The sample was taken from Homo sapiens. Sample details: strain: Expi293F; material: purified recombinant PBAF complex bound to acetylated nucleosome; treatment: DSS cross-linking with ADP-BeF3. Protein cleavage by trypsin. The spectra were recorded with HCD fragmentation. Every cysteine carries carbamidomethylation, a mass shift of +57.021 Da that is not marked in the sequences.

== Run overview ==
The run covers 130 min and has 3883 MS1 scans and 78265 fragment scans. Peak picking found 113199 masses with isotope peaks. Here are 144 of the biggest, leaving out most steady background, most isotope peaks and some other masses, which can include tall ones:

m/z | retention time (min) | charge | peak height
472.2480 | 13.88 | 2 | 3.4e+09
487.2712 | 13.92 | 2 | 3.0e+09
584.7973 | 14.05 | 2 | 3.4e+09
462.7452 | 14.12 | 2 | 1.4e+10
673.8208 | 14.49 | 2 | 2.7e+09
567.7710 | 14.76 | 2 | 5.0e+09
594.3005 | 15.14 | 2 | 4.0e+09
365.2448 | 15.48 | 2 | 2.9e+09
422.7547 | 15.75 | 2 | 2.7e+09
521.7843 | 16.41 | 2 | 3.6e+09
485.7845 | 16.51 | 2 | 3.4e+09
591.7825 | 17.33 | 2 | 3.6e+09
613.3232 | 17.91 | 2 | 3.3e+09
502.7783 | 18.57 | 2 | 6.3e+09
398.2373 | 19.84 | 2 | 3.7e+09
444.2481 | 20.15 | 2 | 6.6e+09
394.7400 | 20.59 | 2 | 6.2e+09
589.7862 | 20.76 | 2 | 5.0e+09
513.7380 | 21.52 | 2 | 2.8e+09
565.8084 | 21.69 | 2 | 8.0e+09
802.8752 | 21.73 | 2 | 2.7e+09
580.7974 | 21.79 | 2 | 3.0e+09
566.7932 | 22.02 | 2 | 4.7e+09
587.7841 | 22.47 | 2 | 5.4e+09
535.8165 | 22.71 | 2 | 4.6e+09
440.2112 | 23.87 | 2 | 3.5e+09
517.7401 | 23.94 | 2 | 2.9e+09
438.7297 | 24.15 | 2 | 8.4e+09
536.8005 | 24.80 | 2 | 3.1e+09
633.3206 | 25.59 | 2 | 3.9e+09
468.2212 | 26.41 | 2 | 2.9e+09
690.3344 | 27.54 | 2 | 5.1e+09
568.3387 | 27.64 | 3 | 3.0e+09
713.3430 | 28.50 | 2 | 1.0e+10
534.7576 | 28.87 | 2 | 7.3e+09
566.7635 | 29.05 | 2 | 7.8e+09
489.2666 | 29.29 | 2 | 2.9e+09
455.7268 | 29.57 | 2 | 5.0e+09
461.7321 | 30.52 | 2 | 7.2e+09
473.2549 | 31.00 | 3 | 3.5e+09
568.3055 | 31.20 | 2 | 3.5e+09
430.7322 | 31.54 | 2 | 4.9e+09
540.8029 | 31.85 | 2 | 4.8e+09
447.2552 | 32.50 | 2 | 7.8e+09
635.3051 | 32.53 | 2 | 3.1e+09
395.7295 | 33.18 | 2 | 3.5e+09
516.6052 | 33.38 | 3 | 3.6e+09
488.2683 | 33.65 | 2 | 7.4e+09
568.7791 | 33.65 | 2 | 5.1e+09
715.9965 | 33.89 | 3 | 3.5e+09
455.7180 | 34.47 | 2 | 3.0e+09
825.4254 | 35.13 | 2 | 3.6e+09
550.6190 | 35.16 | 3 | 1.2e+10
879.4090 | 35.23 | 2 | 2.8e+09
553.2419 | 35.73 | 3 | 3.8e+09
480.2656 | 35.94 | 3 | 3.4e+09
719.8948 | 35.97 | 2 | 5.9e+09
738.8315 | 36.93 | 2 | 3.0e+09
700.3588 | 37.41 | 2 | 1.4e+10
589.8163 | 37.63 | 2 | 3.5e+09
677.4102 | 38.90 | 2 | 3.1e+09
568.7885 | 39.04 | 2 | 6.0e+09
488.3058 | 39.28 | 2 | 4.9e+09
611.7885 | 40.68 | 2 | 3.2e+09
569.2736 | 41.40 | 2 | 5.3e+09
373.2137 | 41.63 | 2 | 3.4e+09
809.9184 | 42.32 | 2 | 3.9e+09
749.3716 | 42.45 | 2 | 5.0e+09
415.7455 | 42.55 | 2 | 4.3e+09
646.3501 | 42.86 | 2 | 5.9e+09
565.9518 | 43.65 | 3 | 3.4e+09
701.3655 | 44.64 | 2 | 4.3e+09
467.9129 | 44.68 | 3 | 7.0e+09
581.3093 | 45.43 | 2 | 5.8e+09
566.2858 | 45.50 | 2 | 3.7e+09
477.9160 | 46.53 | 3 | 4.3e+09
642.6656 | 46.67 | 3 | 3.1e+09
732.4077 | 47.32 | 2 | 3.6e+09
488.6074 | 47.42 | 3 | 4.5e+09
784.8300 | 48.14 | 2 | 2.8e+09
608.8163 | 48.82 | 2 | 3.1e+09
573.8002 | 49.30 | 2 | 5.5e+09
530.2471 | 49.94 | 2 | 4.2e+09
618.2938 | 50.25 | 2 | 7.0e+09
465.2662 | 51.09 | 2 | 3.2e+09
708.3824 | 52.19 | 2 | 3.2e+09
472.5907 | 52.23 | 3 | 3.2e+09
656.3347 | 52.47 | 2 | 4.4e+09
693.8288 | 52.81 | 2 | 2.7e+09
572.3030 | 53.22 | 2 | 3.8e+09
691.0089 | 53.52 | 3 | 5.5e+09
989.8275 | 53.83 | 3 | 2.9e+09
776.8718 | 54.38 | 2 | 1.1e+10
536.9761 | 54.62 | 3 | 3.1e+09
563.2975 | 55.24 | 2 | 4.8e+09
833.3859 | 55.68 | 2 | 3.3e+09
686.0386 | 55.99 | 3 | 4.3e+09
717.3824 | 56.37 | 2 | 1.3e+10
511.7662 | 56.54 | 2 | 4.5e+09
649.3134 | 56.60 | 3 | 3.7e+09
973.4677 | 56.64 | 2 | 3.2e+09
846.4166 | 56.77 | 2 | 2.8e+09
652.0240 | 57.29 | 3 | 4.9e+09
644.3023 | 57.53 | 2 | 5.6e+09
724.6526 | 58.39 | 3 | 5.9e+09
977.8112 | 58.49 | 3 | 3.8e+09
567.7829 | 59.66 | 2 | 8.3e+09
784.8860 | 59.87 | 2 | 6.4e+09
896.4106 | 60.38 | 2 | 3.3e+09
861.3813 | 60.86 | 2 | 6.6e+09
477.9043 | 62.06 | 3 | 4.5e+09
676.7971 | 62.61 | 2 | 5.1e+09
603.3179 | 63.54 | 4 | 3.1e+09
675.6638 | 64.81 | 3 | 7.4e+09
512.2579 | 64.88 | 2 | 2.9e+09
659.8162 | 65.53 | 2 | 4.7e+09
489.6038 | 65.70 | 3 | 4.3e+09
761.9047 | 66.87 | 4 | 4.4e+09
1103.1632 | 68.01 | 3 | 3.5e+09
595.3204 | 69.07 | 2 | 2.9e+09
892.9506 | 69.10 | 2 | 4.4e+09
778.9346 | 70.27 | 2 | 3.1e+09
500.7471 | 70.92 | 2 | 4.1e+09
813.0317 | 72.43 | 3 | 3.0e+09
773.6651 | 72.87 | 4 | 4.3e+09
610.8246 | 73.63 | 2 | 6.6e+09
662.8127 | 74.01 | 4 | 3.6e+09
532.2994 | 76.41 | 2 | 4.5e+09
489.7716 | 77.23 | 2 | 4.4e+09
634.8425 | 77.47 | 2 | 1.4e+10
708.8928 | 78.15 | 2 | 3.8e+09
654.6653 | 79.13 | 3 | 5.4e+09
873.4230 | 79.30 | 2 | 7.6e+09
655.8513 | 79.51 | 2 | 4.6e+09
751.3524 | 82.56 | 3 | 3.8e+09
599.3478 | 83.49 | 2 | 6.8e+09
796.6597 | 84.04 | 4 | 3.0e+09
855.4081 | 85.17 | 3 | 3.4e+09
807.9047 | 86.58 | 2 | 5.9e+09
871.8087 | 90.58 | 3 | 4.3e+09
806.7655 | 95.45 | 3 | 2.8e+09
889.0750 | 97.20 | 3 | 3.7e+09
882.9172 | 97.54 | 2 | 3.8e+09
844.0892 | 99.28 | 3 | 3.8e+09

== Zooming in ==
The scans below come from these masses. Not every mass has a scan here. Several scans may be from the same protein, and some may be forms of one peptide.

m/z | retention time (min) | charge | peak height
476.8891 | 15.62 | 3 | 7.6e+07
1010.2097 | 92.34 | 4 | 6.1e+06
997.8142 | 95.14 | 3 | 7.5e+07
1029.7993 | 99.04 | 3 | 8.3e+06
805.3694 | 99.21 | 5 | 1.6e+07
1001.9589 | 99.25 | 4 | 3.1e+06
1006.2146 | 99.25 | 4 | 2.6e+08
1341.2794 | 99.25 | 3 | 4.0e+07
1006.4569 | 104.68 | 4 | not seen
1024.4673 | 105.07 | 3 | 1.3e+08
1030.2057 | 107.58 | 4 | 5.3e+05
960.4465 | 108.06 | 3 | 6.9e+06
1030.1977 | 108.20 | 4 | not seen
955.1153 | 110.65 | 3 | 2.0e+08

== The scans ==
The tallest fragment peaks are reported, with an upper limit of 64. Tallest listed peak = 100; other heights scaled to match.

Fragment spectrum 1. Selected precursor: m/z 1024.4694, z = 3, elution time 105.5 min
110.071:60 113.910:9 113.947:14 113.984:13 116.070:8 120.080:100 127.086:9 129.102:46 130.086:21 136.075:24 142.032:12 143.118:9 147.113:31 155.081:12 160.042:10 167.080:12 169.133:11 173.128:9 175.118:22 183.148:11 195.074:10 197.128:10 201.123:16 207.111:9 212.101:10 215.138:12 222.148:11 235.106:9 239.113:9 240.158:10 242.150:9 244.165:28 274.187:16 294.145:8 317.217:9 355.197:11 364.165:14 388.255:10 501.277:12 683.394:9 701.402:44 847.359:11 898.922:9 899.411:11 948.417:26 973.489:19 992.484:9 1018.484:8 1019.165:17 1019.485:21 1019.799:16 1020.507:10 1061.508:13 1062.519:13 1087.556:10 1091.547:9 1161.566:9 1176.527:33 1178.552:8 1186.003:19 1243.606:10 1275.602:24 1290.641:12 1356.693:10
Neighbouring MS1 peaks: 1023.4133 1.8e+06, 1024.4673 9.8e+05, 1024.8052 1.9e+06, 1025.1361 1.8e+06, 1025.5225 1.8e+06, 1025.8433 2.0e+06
Annotated peaks: 147.113 y1 +K; 244.165 y2 +P; 847.359 y7; 948.417 y8 +T; 1061.508 y9 +L; 1176.527 y10 +D; 1275.602 y11 +V; 1186.003 y20++; 501.277 b5; 701.402 b7 +SI; 1062.519 b10 +PS(ph)P; 1161.566 b11 +V; 898.922 b16++; 129.102 y1-H2O; 130.086 y1-NH3; 355.197 y3-H2O; 683.394 b7-H2O; 1018.484 prec-H2O+++; 169.133 int. PV-CO; 173.128 int. IS-CO; 197.128 int. PV; 201.123 int. IS; 215.138 int. LT; 120.080 F immonium
Hits: {"KAMGISIPS(ph)PVMENNFVDLTEDTEEPK": "85%"}
From: Bromodomain-containing protein 7 (BRD7, Q9NPI1)

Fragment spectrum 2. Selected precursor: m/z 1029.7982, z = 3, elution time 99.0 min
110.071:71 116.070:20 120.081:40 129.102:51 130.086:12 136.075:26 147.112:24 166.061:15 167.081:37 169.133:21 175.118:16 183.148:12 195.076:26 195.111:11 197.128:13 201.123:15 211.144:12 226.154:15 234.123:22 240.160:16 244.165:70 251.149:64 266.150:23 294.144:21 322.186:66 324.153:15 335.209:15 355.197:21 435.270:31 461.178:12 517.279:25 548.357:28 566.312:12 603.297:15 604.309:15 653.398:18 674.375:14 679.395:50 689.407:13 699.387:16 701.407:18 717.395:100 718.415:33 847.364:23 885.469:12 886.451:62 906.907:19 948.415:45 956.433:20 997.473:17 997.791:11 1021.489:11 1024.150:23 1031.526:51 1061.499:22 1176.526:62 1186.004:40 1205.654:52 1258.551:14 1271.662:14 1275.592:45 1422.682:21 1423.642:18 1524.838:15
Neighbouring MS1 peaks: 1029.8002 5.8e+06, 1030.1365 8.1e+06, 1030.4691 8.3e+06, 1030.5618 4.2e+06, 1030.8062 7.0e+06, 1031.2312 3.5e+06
Against scan 1, the neutral mass is about 15.99 Da heavier. Recurring here: scan 1's y1, y2, y7, y8, y9, y10, y11 and y20++. Shifted by that mass, divided by the ion's charge: scan 1's b7 to 717.395, b16++ to 906.907.
Annotated peaks: 147.112 y1 +K; 244.165 y2 +P; 603.297 y5 +TEE; 847.364 y7 +ED; 948.415 y8 +T; 1061.499 y9 +L; 1176.526 y10 +D; 1275.592 y11 +V; 1186.004 y20++; 517.279 b5; 604.309 b6 +S; 717.395 b7 +I; 906.907 b16++; 956.433 b17++ +V; 129.102 y1-H2O; 130.086 y1-NH3; 226.154 y2-H2O; 355.197 y3-H2O; 294.144 b6-NH3++; 653.398 b7-CH4SO; 699.387 b7-H2O; 461.178 int. PS(ph)PV; 120.081 F immonium
Hits: {"KAM(ox)GISIPS(ph)PVMENNFVDLTEDTEEPK": "80%"}
From: Bromodomain-containing protein 7 (BRD7, Q9NPI1), if the peptide is right

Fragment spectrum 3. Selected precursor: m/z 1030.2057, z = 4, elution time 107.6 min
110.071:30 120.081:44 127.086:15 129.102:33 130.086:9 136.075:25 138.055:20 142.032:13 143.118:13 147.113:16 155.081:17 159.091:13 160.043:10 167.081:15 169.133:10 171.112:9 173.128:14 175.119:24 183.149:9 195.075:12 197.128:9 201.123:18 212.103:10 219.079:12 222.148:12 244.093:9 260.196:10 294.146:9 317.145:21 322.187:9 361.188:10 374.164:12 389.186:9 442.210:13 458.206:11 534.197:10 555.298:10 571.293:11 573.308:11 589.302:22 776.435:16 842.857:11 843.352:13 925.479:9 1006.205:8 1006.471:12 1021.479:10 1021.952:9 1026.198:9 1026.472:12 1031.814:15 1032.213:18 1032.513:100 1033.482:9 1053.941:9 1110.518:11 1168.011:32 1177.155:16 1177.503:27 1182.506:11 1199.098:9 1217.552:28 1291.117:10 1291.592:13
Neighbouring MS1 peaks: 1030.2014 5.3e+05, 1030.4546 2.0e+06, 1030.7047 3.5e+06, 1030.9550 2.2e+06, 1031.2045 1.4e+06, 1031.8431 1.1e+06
Annotated peaks: 317.145 y4; 374.164 y5 +G; 534.197 y6 +C; 1177.503 y12; 1053.941 y20++; 1110.518 y21++ +L; 1168.011 y22++ +D; 1217.552 y23++ +V; 1177.155 y32+++; 219.079 b2 +AM(ox); 389.186 b4 +GI; 589.302 b6 +SI; 155.081 b2-CH4SO; 212.103 b3-CH4SO; 458.206 b5-H2O; 571.293 b6-H2O; 361.188 a4; 120.081 F immonium
Hits: {"AM(ox)GISIPS(ph)PVMENNFVDLTEDTEEPKKTDVAECGPGGS": "70%"}
From: Bromodomain-containing protein 7 (BRD7, Q9NPI1), if the peptide is right

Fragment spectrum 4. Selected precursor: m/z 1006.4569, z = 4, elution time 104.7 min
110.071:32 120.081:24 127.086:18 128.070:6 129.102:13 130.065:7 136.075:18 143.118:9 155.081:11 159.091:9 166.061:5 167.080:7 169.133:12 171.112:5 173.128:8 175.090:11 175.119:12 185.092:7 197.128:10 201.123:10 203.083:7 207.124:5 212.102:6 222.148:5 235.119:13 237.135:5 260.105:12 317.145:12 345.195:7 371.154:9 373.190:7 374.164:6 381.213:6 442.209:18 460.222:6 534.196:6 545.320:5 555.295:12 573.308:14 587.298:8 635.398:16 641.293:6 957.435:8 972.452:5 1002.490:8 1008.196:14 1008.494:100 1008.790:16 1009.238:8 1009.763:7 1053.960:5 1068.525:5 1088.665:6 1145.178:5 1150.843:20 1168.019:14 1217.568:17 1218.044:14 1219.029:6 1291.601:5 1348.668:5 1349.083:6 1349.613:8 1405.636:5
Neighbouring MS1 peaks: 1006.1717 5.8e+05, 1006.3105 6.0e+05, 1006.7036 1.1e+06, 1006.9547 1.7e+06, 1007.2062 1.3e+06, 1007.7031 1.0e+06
Annotated peaks: 317.145 y4; 374.164 y5 +G; 534.196 y6 +C; 1053.960 y20++; 1168.019 y22++ +DL; 1217.568 y23++ +V; 1405.636 y26++ +N(deam)NF; 1150.843 y32+++; 203.083 b2 +AM; 260.105 b3 +G; 373.190 b4 +I; 460.222 b5 +S; 573.308 b6 +I; 442.209 b5-H2O; 555.295 b6-H2O; 175.090 a2; 345.195 a4; 212.102 int. GPG; 381.213 int. PSPV; 641.293 int. PSPVME; 120.081 F immonium
Hits: {"AMGISIPSPVMEN(deam)NFVDLTEDTEEPKKTDVAECGPGGS": "35%", "AMGISIPSPVMENN(deam)FVDLTEDTEEPKKTDVAECGPGGS": "30%", "AMGISIPSPVMENNFVDLTEDTEEPKKTDVAECGPGGS isolated at M+1": "20%"}
From: Bromodomain-containing protein 7 (BRD7, Q9NPI1)

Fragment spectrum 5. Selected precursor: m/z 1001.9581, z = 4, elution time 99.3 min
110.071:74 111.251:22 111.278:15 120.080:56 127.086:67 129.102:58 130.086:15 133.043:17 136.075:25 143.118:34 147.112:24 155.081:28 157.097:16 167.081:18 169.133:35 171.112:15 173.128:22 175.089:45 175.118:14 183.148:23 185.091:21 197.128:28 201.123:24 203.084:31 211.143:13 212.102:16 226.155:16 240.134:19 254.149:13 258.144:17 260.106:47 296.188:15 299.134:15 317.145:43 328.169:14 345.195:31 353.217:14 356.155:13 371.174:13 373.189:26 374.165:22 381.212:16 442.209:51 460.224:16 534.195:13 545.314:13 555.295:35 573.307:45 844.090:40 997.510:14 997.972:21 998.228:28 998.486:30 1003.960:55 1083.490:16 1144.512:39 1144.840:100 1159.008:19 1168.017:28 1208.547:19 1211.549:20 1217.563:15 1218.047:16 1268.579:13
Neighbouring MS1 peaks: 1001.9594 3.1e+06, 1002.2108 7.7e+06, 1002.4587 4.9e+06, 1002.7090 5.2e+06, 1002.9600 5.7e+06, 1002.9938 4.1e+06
Annotated peaks: 317.145 y4; 374.165 y5 +G; 534.195 y6 +C; 1168.017 y22++; 1217.563 y23++ +V; 1083.490 y30+++; 1144.840 y32+++ +PS; 1211.549 y34+++ +SI; 203.084 b2 +AM; 260.106 b3 +G; 373.189 b4 +I; 460.224 b5 +S; 573.307 b6 +I; 299.134 y4-H2O; 356.155 y5-H2O; 1159.008 y22-H2O++; 1208.547 y23-H2O++; 442.209 b5-H2O; 555.295 b6-H2O; 175.089 a2; 345.195 a4; 545.314 a6; 212.102 int. GPG; 240.134 int. GIS-H2O; 258.144 int. GIS; 328.169 int. PVM; 381.212 int. PSPV; 120.080 F immonium; 133.043 C(cam) immonium
Hits: {"AMGISIPSPVMEN(-nh3)NFVDLTEDTEEPKKTDVAECGPGGS": "20%", "AMGISIPSPVMENN(-nh3)FVDLTEDTEEPKKTDVAECGPGGS": "20%"}
Same sequence; the site is what is uncertain.
From: Bromodomain-containing protein 7 (BRD7, Q9NPI1), if the peptide is right

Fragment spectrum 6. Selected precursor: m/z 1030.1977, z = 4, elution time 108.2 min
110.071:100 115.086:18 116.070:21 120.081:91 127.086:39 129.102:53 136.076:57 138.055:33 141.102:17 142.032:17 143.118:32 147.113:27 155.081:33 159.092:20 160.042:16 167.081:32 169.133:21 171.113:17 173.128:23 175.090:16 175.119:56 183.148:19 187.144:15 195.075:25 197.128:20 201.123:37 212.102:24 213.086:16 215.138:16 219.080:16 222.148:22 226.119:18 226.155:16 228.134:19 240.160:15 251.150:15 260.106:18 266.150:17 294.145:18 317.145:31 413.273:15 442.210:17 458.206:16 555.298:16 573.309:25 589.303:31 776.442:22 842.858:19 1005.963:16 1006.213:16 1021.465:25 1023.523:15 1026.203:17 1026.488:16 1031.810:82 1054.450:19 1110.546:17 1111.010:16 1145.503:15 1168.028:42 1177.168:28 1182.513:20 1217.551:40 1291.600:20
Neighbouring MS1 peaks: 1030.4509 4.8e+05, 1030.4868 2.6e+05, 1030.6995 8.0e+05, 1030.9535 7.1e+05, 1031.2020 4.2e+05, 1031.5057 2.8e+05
Annotated peaks: 317.145 y4; 1168.028 y22++; 1217.551 y23++ +V; 1182.513 y32+++; 260.106 b3 +AMG; 573.309 b6 +ISI; 442.210 b5-H2O; 555.298 b6-H2O; 175.090 a2; 120.081 F immonium
Hits: {"AMGISIPS(ph)PVM(ox)ENNFVDLTEDTEEPKKTDVAECGPGGS": "45%"}
From: Bromodomain-containing protein 7 (BRD7, Q9NPI1), if the peptide is right

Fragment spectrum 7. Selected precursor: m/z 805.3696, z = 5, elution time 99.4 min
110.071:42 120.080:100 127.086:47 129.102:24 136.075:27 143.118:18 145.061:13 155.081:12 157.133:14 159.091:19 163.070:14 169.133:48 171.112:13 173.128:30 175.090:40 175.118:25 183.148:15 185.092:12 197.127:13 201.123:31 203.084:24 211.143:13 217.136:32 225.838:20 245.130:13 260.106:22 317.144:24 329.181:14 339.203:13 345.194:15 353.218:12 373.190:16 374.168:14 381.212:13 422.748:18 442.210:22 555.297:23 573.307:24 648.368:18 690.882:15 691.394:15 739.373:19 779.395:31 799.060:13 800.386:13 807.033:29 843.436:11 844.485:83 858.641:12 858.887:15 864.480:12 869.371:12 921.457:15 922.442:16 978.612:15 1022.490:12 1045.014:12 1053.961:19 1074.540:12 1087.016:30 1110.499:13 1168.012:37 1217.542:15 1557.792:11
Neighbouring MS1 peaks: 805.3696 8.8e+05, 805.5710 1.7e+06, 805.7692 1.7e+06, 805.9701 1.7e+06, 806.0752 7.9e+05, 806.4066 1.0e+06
Annotated peaks: 163.070 y2 +GS; 317.144 y4 +PG; 374.168 y5 +G; 1053.961 y20++; 1110.499 y21++ +L; 1168.012 y22++ +D; 1217.542 y23++ +V; 203.084 b2 +AM; 260.106 b3 +G; 373.190 b4 +I; 573.307 b6 +SI; 145.061 y2-H2O; 442.210 b5-H2O; 555.297 b6-H2O; 739.373 b8-H2O; 175.090 a2; 345.194 a4; 381.212 int. PSPV; 120.080 F immonium
Hits: {"AMGISIPSPVMENNFVDLTEDTEEPKKTDVAECGPGGS isolated at M+1": "85%"}
From: Bromodomain-containing protein 7 (BRD7, Q9NPI1)

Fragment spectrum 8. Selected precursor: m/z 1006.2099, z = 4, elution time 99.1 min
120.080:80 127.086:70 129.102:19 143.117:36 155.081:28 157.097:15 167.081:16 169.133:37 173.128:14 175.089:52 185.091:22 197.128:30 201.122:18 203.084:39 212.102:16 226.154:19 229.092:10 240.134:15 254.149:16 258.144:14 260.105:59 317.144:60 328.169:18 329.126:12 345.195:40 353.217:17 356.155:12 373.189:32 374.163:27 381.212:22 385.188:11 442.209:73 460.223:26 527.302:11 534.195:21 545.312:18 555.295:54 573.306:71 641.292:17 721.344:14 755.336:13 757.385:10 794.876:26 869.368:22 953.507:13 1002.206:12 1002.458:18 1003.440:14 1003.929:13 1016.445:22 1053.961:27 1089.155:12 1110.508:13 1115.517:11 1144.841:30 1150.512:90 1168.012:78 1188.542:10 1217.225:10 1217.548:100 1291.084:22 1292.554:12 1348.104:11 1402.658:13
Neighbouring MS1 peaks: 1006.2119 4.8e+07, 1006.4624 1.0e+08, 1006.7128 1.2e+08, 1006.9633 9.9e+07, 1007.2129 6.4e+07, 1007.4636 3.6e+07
Annotated peaks: 317.144 y4; 374.163 y5 +G; 534.195 y6 +C; 1402.658 y14; 1003.440 y19++; 1053.961 y20++ +T; 1110.508 y21++ +L; 1168.012 y22++ +D; 1217.548 y23++ +V; 1291.084 y24++ +F; 1348.104 y25++ +N; 1089.155 y30+++; 1150.512 y32+++ +PS; 1217.225 y34+++ +SI; 203.084 b2 +AM; 260.105 b3 +G; 373.189 b4 +I; 460.223 b5 +S; 573.306 b6 +I; 757.385 b8 +PS; 953.507 b10 +PV; 356.155 y5-H2O; 442.209 b5-H2O; 555.295 b6-H2O; 175.089 a2; 345.195 a4; 545.312 a6; 127.086 int. GP-CO; 155.081 int. GP; 157.097 int. PS-CO; 167.081 int. PS-H2O; 169.133 int. PV-CO; 173.128 int. IS-CO; 185.091 int. PS; 197.128 int. PV; 201.122 int. IS; 212.102 int. GPG; 226.154 int. PK; 229.092 int. NN; 240.134 int. GIS-H2O; 258.144 int. GIS; 328.169 int. PVM; 381.212 int. PSPV; 641.292 int. PSPVME; 120.080 F immonium
Hits: {"AMGISIPSPVMENNFVDLTEDTEEPKKTDVAECGPGGS": "90%"}
From: Bromodomain-containing protein 7 (BRD7, Q9NPI1)

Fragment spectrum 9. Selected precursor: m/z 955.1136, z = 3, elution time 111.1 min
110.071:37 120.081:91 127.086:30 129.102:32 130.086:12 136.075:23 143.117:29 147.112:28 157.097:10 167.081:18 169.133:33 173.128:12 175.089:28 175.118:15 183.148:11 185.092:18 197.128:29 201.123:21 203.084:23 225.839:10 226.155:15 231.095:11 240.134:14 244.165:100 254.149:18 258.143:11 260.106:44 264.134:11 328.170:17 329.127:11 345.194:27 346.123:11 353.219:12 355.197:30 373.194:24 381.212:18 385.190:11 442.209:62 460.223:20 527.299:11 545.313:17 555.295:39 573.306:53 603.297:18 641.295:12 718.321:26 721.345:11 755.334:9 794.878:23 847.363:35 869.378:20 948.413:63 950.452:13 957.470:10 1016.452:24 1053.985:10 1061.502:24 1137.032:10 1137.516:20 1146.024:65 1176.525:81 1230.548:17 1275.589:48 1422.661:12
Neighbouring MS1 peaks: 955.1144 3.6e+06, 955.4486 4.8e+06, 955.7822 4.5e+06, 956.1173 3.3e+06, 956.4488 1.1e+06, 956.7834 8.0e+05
Compared with scan 8, this peptide measures about 1158.49 Da lighter. Recurring here: that scan's b2, b3, b4, b5 and b6. Moved by the same mass: that scan's y14 to 244.165 (y2 here).
Annotated peaks: 147.112 y1 +K; 244.165 y2 +P; 603.297 y5 +TEE; 718.321 y6 +D; 847.363 y7 +E; 948.413 y8 +T; 1061.502 y9 +L; 1176.525 y10 +D; 1275.589 y11 +V; 1422.661 y12 +F; 1053.985 y18++; 1146.024 y20++ +PS; 203.084 b2 +AM; 260.106 b3 +G; 373.194 b4 +I; 460.223 b5 +S; 573.306 b6 +I; 129.102 y1-H2O; 130.086 y1-NH3; 226.155 y2-H2O; 355.197 y3-H2O; 1137.516 y20-NH3++; 442.209 b5-H2O; 555.295 b6-H2O; 175.089 a2; 345.194 a4; 545.313 a6; 157.097 int. PS-CO; 167.081 int. PS-H2O; 169.133 int. PV-CO; 173.128 int. IS-CO; 185.092 int. PS; 197.128 int. PV; 201.123 int. IS; 231.095 int. TE; 240.134 int. GIS-H2O; 258.143 int. GIS; 328.170 int. PVM; 346.123 int. TED; 381.212 int. PSPV; 641.295 int. PSPVME; 120.081 F immonium
Hits: {"AMGISIPSPVMENNFVDLTEDTEEPK": "99%"}
From: Bromodomain-containing protein 7 (BRD7, Q9NPI1)

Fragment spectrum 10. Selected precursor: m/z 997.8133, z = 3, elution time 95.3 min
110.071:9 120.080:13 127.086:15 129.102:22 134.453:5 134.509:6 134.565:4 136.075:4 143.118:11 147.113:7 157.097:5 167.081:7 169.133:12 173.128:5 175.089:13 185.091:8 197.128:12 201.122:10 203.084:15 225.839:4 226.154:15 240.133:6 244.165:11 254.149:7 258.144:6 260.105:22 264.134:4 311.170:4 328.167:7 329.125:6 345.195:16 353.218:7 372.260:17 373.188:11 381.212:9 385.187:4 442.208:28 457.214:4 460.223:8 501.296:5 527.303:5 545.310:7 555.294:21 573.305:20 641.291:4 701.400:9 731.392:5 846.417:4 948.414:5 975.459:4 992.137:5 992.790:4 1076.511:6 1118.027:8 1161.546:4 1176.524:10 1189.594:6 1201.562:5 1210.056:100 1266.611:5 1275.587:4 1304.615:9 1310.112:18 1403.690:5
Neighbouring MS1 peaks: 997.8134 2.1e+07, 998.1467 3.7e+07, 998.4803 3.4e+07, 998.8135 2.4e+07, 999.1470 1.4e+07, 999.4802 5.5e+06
Relative to scan 9, the neutral mass is about 128.10 Da heavier. Shared peaks include scan 9's b2, b3, b4, b5, b6 and y1. Moved by the same mass: scan 9's y2 to 372.260 (y3 here), y5 to 731.392 (y6 here), y6 to 846.417 (y7 here), y7 to 975.459 (y8 here), y8 to 1076.511 (y9 here).
Annotated peaks: 147.113 y1 +K; 372.260 y3 +PK; 501.296 y4 +E; 731.392 y6 +TE; 846.417 y7 +D; 975.459 y8 +E; 1076.511 y9 +T; 1189.594 y10 +L; 1304.615 y11 +D; 1403.690 y12 +V; 1118.027 y19++; 1161.546 y20++ +S; 1210.056 y21++ +P; 1266.611 y22++ +I; 1310.112 y23++ +S; 203.084 b2 +AM; 260.105 b3 +G; 373.188 b4 +I; 460.223 b5 +S; 573.305 b6 +I; 129.102 y1-H2O; 1201.562 y21-NH3++; 442.208 b5-H2O; 555.294 b6-H2O; 175.089 a2; 345.195 a4; 545.310 a6; 992.137 prec-NH3+++; 157.097 int. PS-CO; 167.081 int. PS-H2O; 169.133 int. PV-CO; 173.128 int. IS-CO; 185.091 int. PS; 197.128 int. PV; 201.122 int. IS; 226.154 int. PK; 240.133 int. GIS-H2O; 258.144 int. GIS; 328.167 int. PVM; 381.212 int. PSPV; 457.214 int. PVME; 641.291 int. PSPVME; 120.080 F immonium
Hits: {"AMGISIPSPVMENNFVDLTEDTEEPKK": "98%"}
From: Bromodomain-containing protein 7 (BRD7, Q9NPI1)

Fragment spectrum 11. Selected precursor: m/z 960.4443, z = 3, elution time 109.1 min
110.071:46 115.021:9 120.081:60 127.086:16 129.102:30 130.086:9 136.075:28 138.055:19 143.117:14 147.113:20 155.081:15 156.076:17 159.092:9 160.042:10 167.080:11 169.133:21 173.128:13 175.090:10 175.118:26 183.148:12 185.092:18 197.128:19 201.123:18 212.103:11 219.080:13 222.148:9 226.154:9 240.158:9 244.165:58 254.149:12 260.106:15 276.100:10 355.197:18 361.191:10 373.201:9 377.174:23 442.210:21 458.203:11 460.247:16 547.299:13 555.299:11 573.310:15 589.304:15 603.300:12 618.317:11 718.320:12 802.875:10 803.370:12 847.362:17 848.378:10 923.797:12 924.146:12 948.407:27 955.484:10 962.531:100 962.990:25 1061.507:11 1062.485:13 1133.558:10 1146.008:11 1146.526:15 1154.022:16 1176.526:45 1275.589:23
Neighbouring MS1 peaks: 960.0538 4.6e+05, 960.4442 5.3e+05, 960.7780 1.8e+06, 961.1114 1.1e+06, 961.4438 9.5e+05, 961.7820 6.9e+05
Against scan 9, this peptide measures about 15.99 Da heavier. The peaks in common include scan 9's y2, y5, y6, y7, y8, y9, y10 and y11. Moved by the same mass, divided by the ion's charge: that scan's y20++ to 1154.022.
Annotated peaks: 147.113 y1 +K; 244.165 y2 +P; 373.201 y3 +E; 603.300 y5 +TE; 718.320 y6 +D; 847.362 y7 +E; 948.407 y8 +T; 1061.507 y9 +L; 1176.526 y10 +D; 1275.589 y11 +V; 1154.022 y20++; 260.106 b3 +AMG; 573.310 b6 +ISI; 129.102 y1-H2O; 130.086 y1-NH3; 226.154 y2-H2O; 355.197 y3-H2O; 442.210 b5-H2O; 555.299 b6-H2O; 175.090 a2; 120.081 F immonium
Hits: {"AMGISIPSPVM(ox)ENNFVDLTEDTEEPK": "60%", "AM(ox)GISIPSPVMENNFVDLTEDTEEPK": "30%"}
Same sequence; the site is what is uncertain.
From: Bromodomain-containing protein 7 (BRD7, Q9NPI1)

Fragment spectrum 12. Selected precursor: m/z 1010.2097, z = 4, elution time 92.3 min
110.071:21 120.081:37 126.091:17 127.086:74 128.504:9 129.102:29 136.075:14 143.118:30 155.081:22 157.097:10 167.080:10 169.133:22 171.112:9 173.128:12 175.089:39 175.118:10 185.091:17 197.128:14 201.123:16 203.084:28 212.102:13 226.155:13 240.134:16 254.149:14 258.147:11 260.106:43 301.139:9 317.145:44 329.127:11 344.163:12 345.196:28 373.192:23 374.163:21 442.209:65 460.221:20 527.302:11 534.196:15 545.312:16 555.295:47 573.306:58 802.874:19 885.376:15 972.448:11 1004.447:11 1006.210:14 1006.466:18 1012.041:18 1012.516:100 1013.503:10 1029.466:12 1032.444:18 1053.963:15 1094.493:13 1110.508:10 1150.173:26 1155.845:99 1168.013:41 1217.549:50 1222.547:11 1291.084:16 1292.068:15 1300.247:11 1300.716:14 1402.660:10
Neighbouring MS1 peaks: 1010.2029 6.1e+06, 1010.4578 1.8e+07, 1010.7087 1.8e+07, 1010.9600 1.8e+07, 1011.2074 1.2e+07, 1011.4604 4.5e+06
Relative to scan 8, this peptide measures about 16.00 Da heavier. The peaks in common include scan 8's y5, y6, y14, y20++, y21++, y22++, y23++ and y24++. Shifted by that mass, divided by the ion's charge: scan 8's y30+++ to 1094.493, y32+++ to 1155.845, y34+++ to 1222.547.
Annotated peaks: 317.145 y4; 374.163 y5 +G; 534.196 y6 +C; 1402.660 y14; 1053.963 y20++; 1110.508 y21++ +L; 1168.013 y22++ +D; 1217.549 y23++ +V; 1291.084 y24++ +F; 1094.493 y30+++; 1155.845 y32+++ +PS; 1222.547 y34+++ +SI; 203.084 b2 +AM; 260.106 b3 +G; 373.192 b4 +I; 460.221 b5 +S; 573.306 b6 +I; 442.209 b5-H2O; 555.295 b6-H2O; 175.089 a2; 345.196 a4; 545.312 a6; 127.086 int. GP-CO; 143.118 int. GI-CO; 155.081 int. GP; 157.097 int. PS-CO; 167.080 int. PS-H2O; 169.133 int. PV-CO; 171.112 int. GI; 173.128 int. IS-CO; 185.091 int. PS; 197.128 int. PV; 201.123 int. IS; 212.102 int. GPG; 226.155 int. PK; 344.163 int. PVM(ox); 120.081 F immonium
Hits: {"AMGISIPSPVM(ox)ENNFVDLTEDTEEPKKTDVAECGPGGS": "90%"}
From: Bromodomain-containing protein 7 (BRD7, Q9NPI1)

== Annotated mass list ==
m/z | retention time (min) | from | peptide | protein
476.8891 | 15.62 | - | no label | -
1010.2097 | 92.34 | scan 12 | AMGISIPSPVM(ox)ENNFVDLTEDTEEPKKTDVAECGPGGS | BRD7
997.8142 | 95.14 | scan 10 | AMGISIPSPVMENNFVDLTEDTEEPKK | BRD7
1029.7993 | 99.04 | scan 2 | KAM(ox)GISIPS(ph)PVMENNFVDLTEDTEEPK (uncertain) | BRD7, if the peptide is right
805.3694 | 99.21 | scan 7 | AMGISIPSPVMENNFVDLTEDTEEPKKTDVAECGPGGS isolated at M+1 | BRD7
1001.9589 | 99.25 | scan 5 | AMGISIPSPVMEN(-nh3)NFVDLTEDTEEPKKTDVAECGPGGS (only a guess) | BRD7, if the peptide is right
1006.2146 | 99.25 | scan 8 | AMGISIPSPVMENNFVDLTEDTEEPKKTDVAECGPGGS | BRD7
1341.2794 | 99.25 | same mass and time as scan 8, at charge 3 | AMGISIPSPVMENNFVDLTEDTEEPKKTDVAECGPGGS | BRD7
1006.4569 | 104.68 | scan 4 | AMGISIPSPVMEN(deam)NFVDLTEDTEEPKKTDVAECGPGGS (modification uncertain) | BRD7
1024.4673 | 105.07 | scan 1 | KAMGISIPS(ph)PVMENNFVDLTEDTEEPK | BRD7
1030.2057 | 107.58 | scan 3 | AM(ox)GISIPS(ph)PVMENNFVDLTEDTEEPKKTDVAECGPGGS (uncertain) | BRD7, if the peptide is right
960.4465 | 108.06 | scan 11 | AMGISIPSPVM(ox)ENNFVDLTEDTEEPK (site uncertain) | BRD7
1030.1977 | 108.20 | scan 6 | AMGISIPS(ph)PVM(ox)ENNFVDLTEDTEEPKKTDVAECGPGGS (only a guess) | BRD7, if the peptide is right
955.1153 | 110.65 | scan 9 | AMGISIPSPVMENNFVDLTEDTEEPK | BRD7

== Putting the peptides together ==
- Scans 1, 4, 7, 8, 9, 10, 11 and 12: 4 peptides of Bromodomain-containing protein 7 (BRD7, Q9NPI1). These scans cover residues 613-651 of its 651 residues. Scans 2, 3, 5 and 6 may belong here too.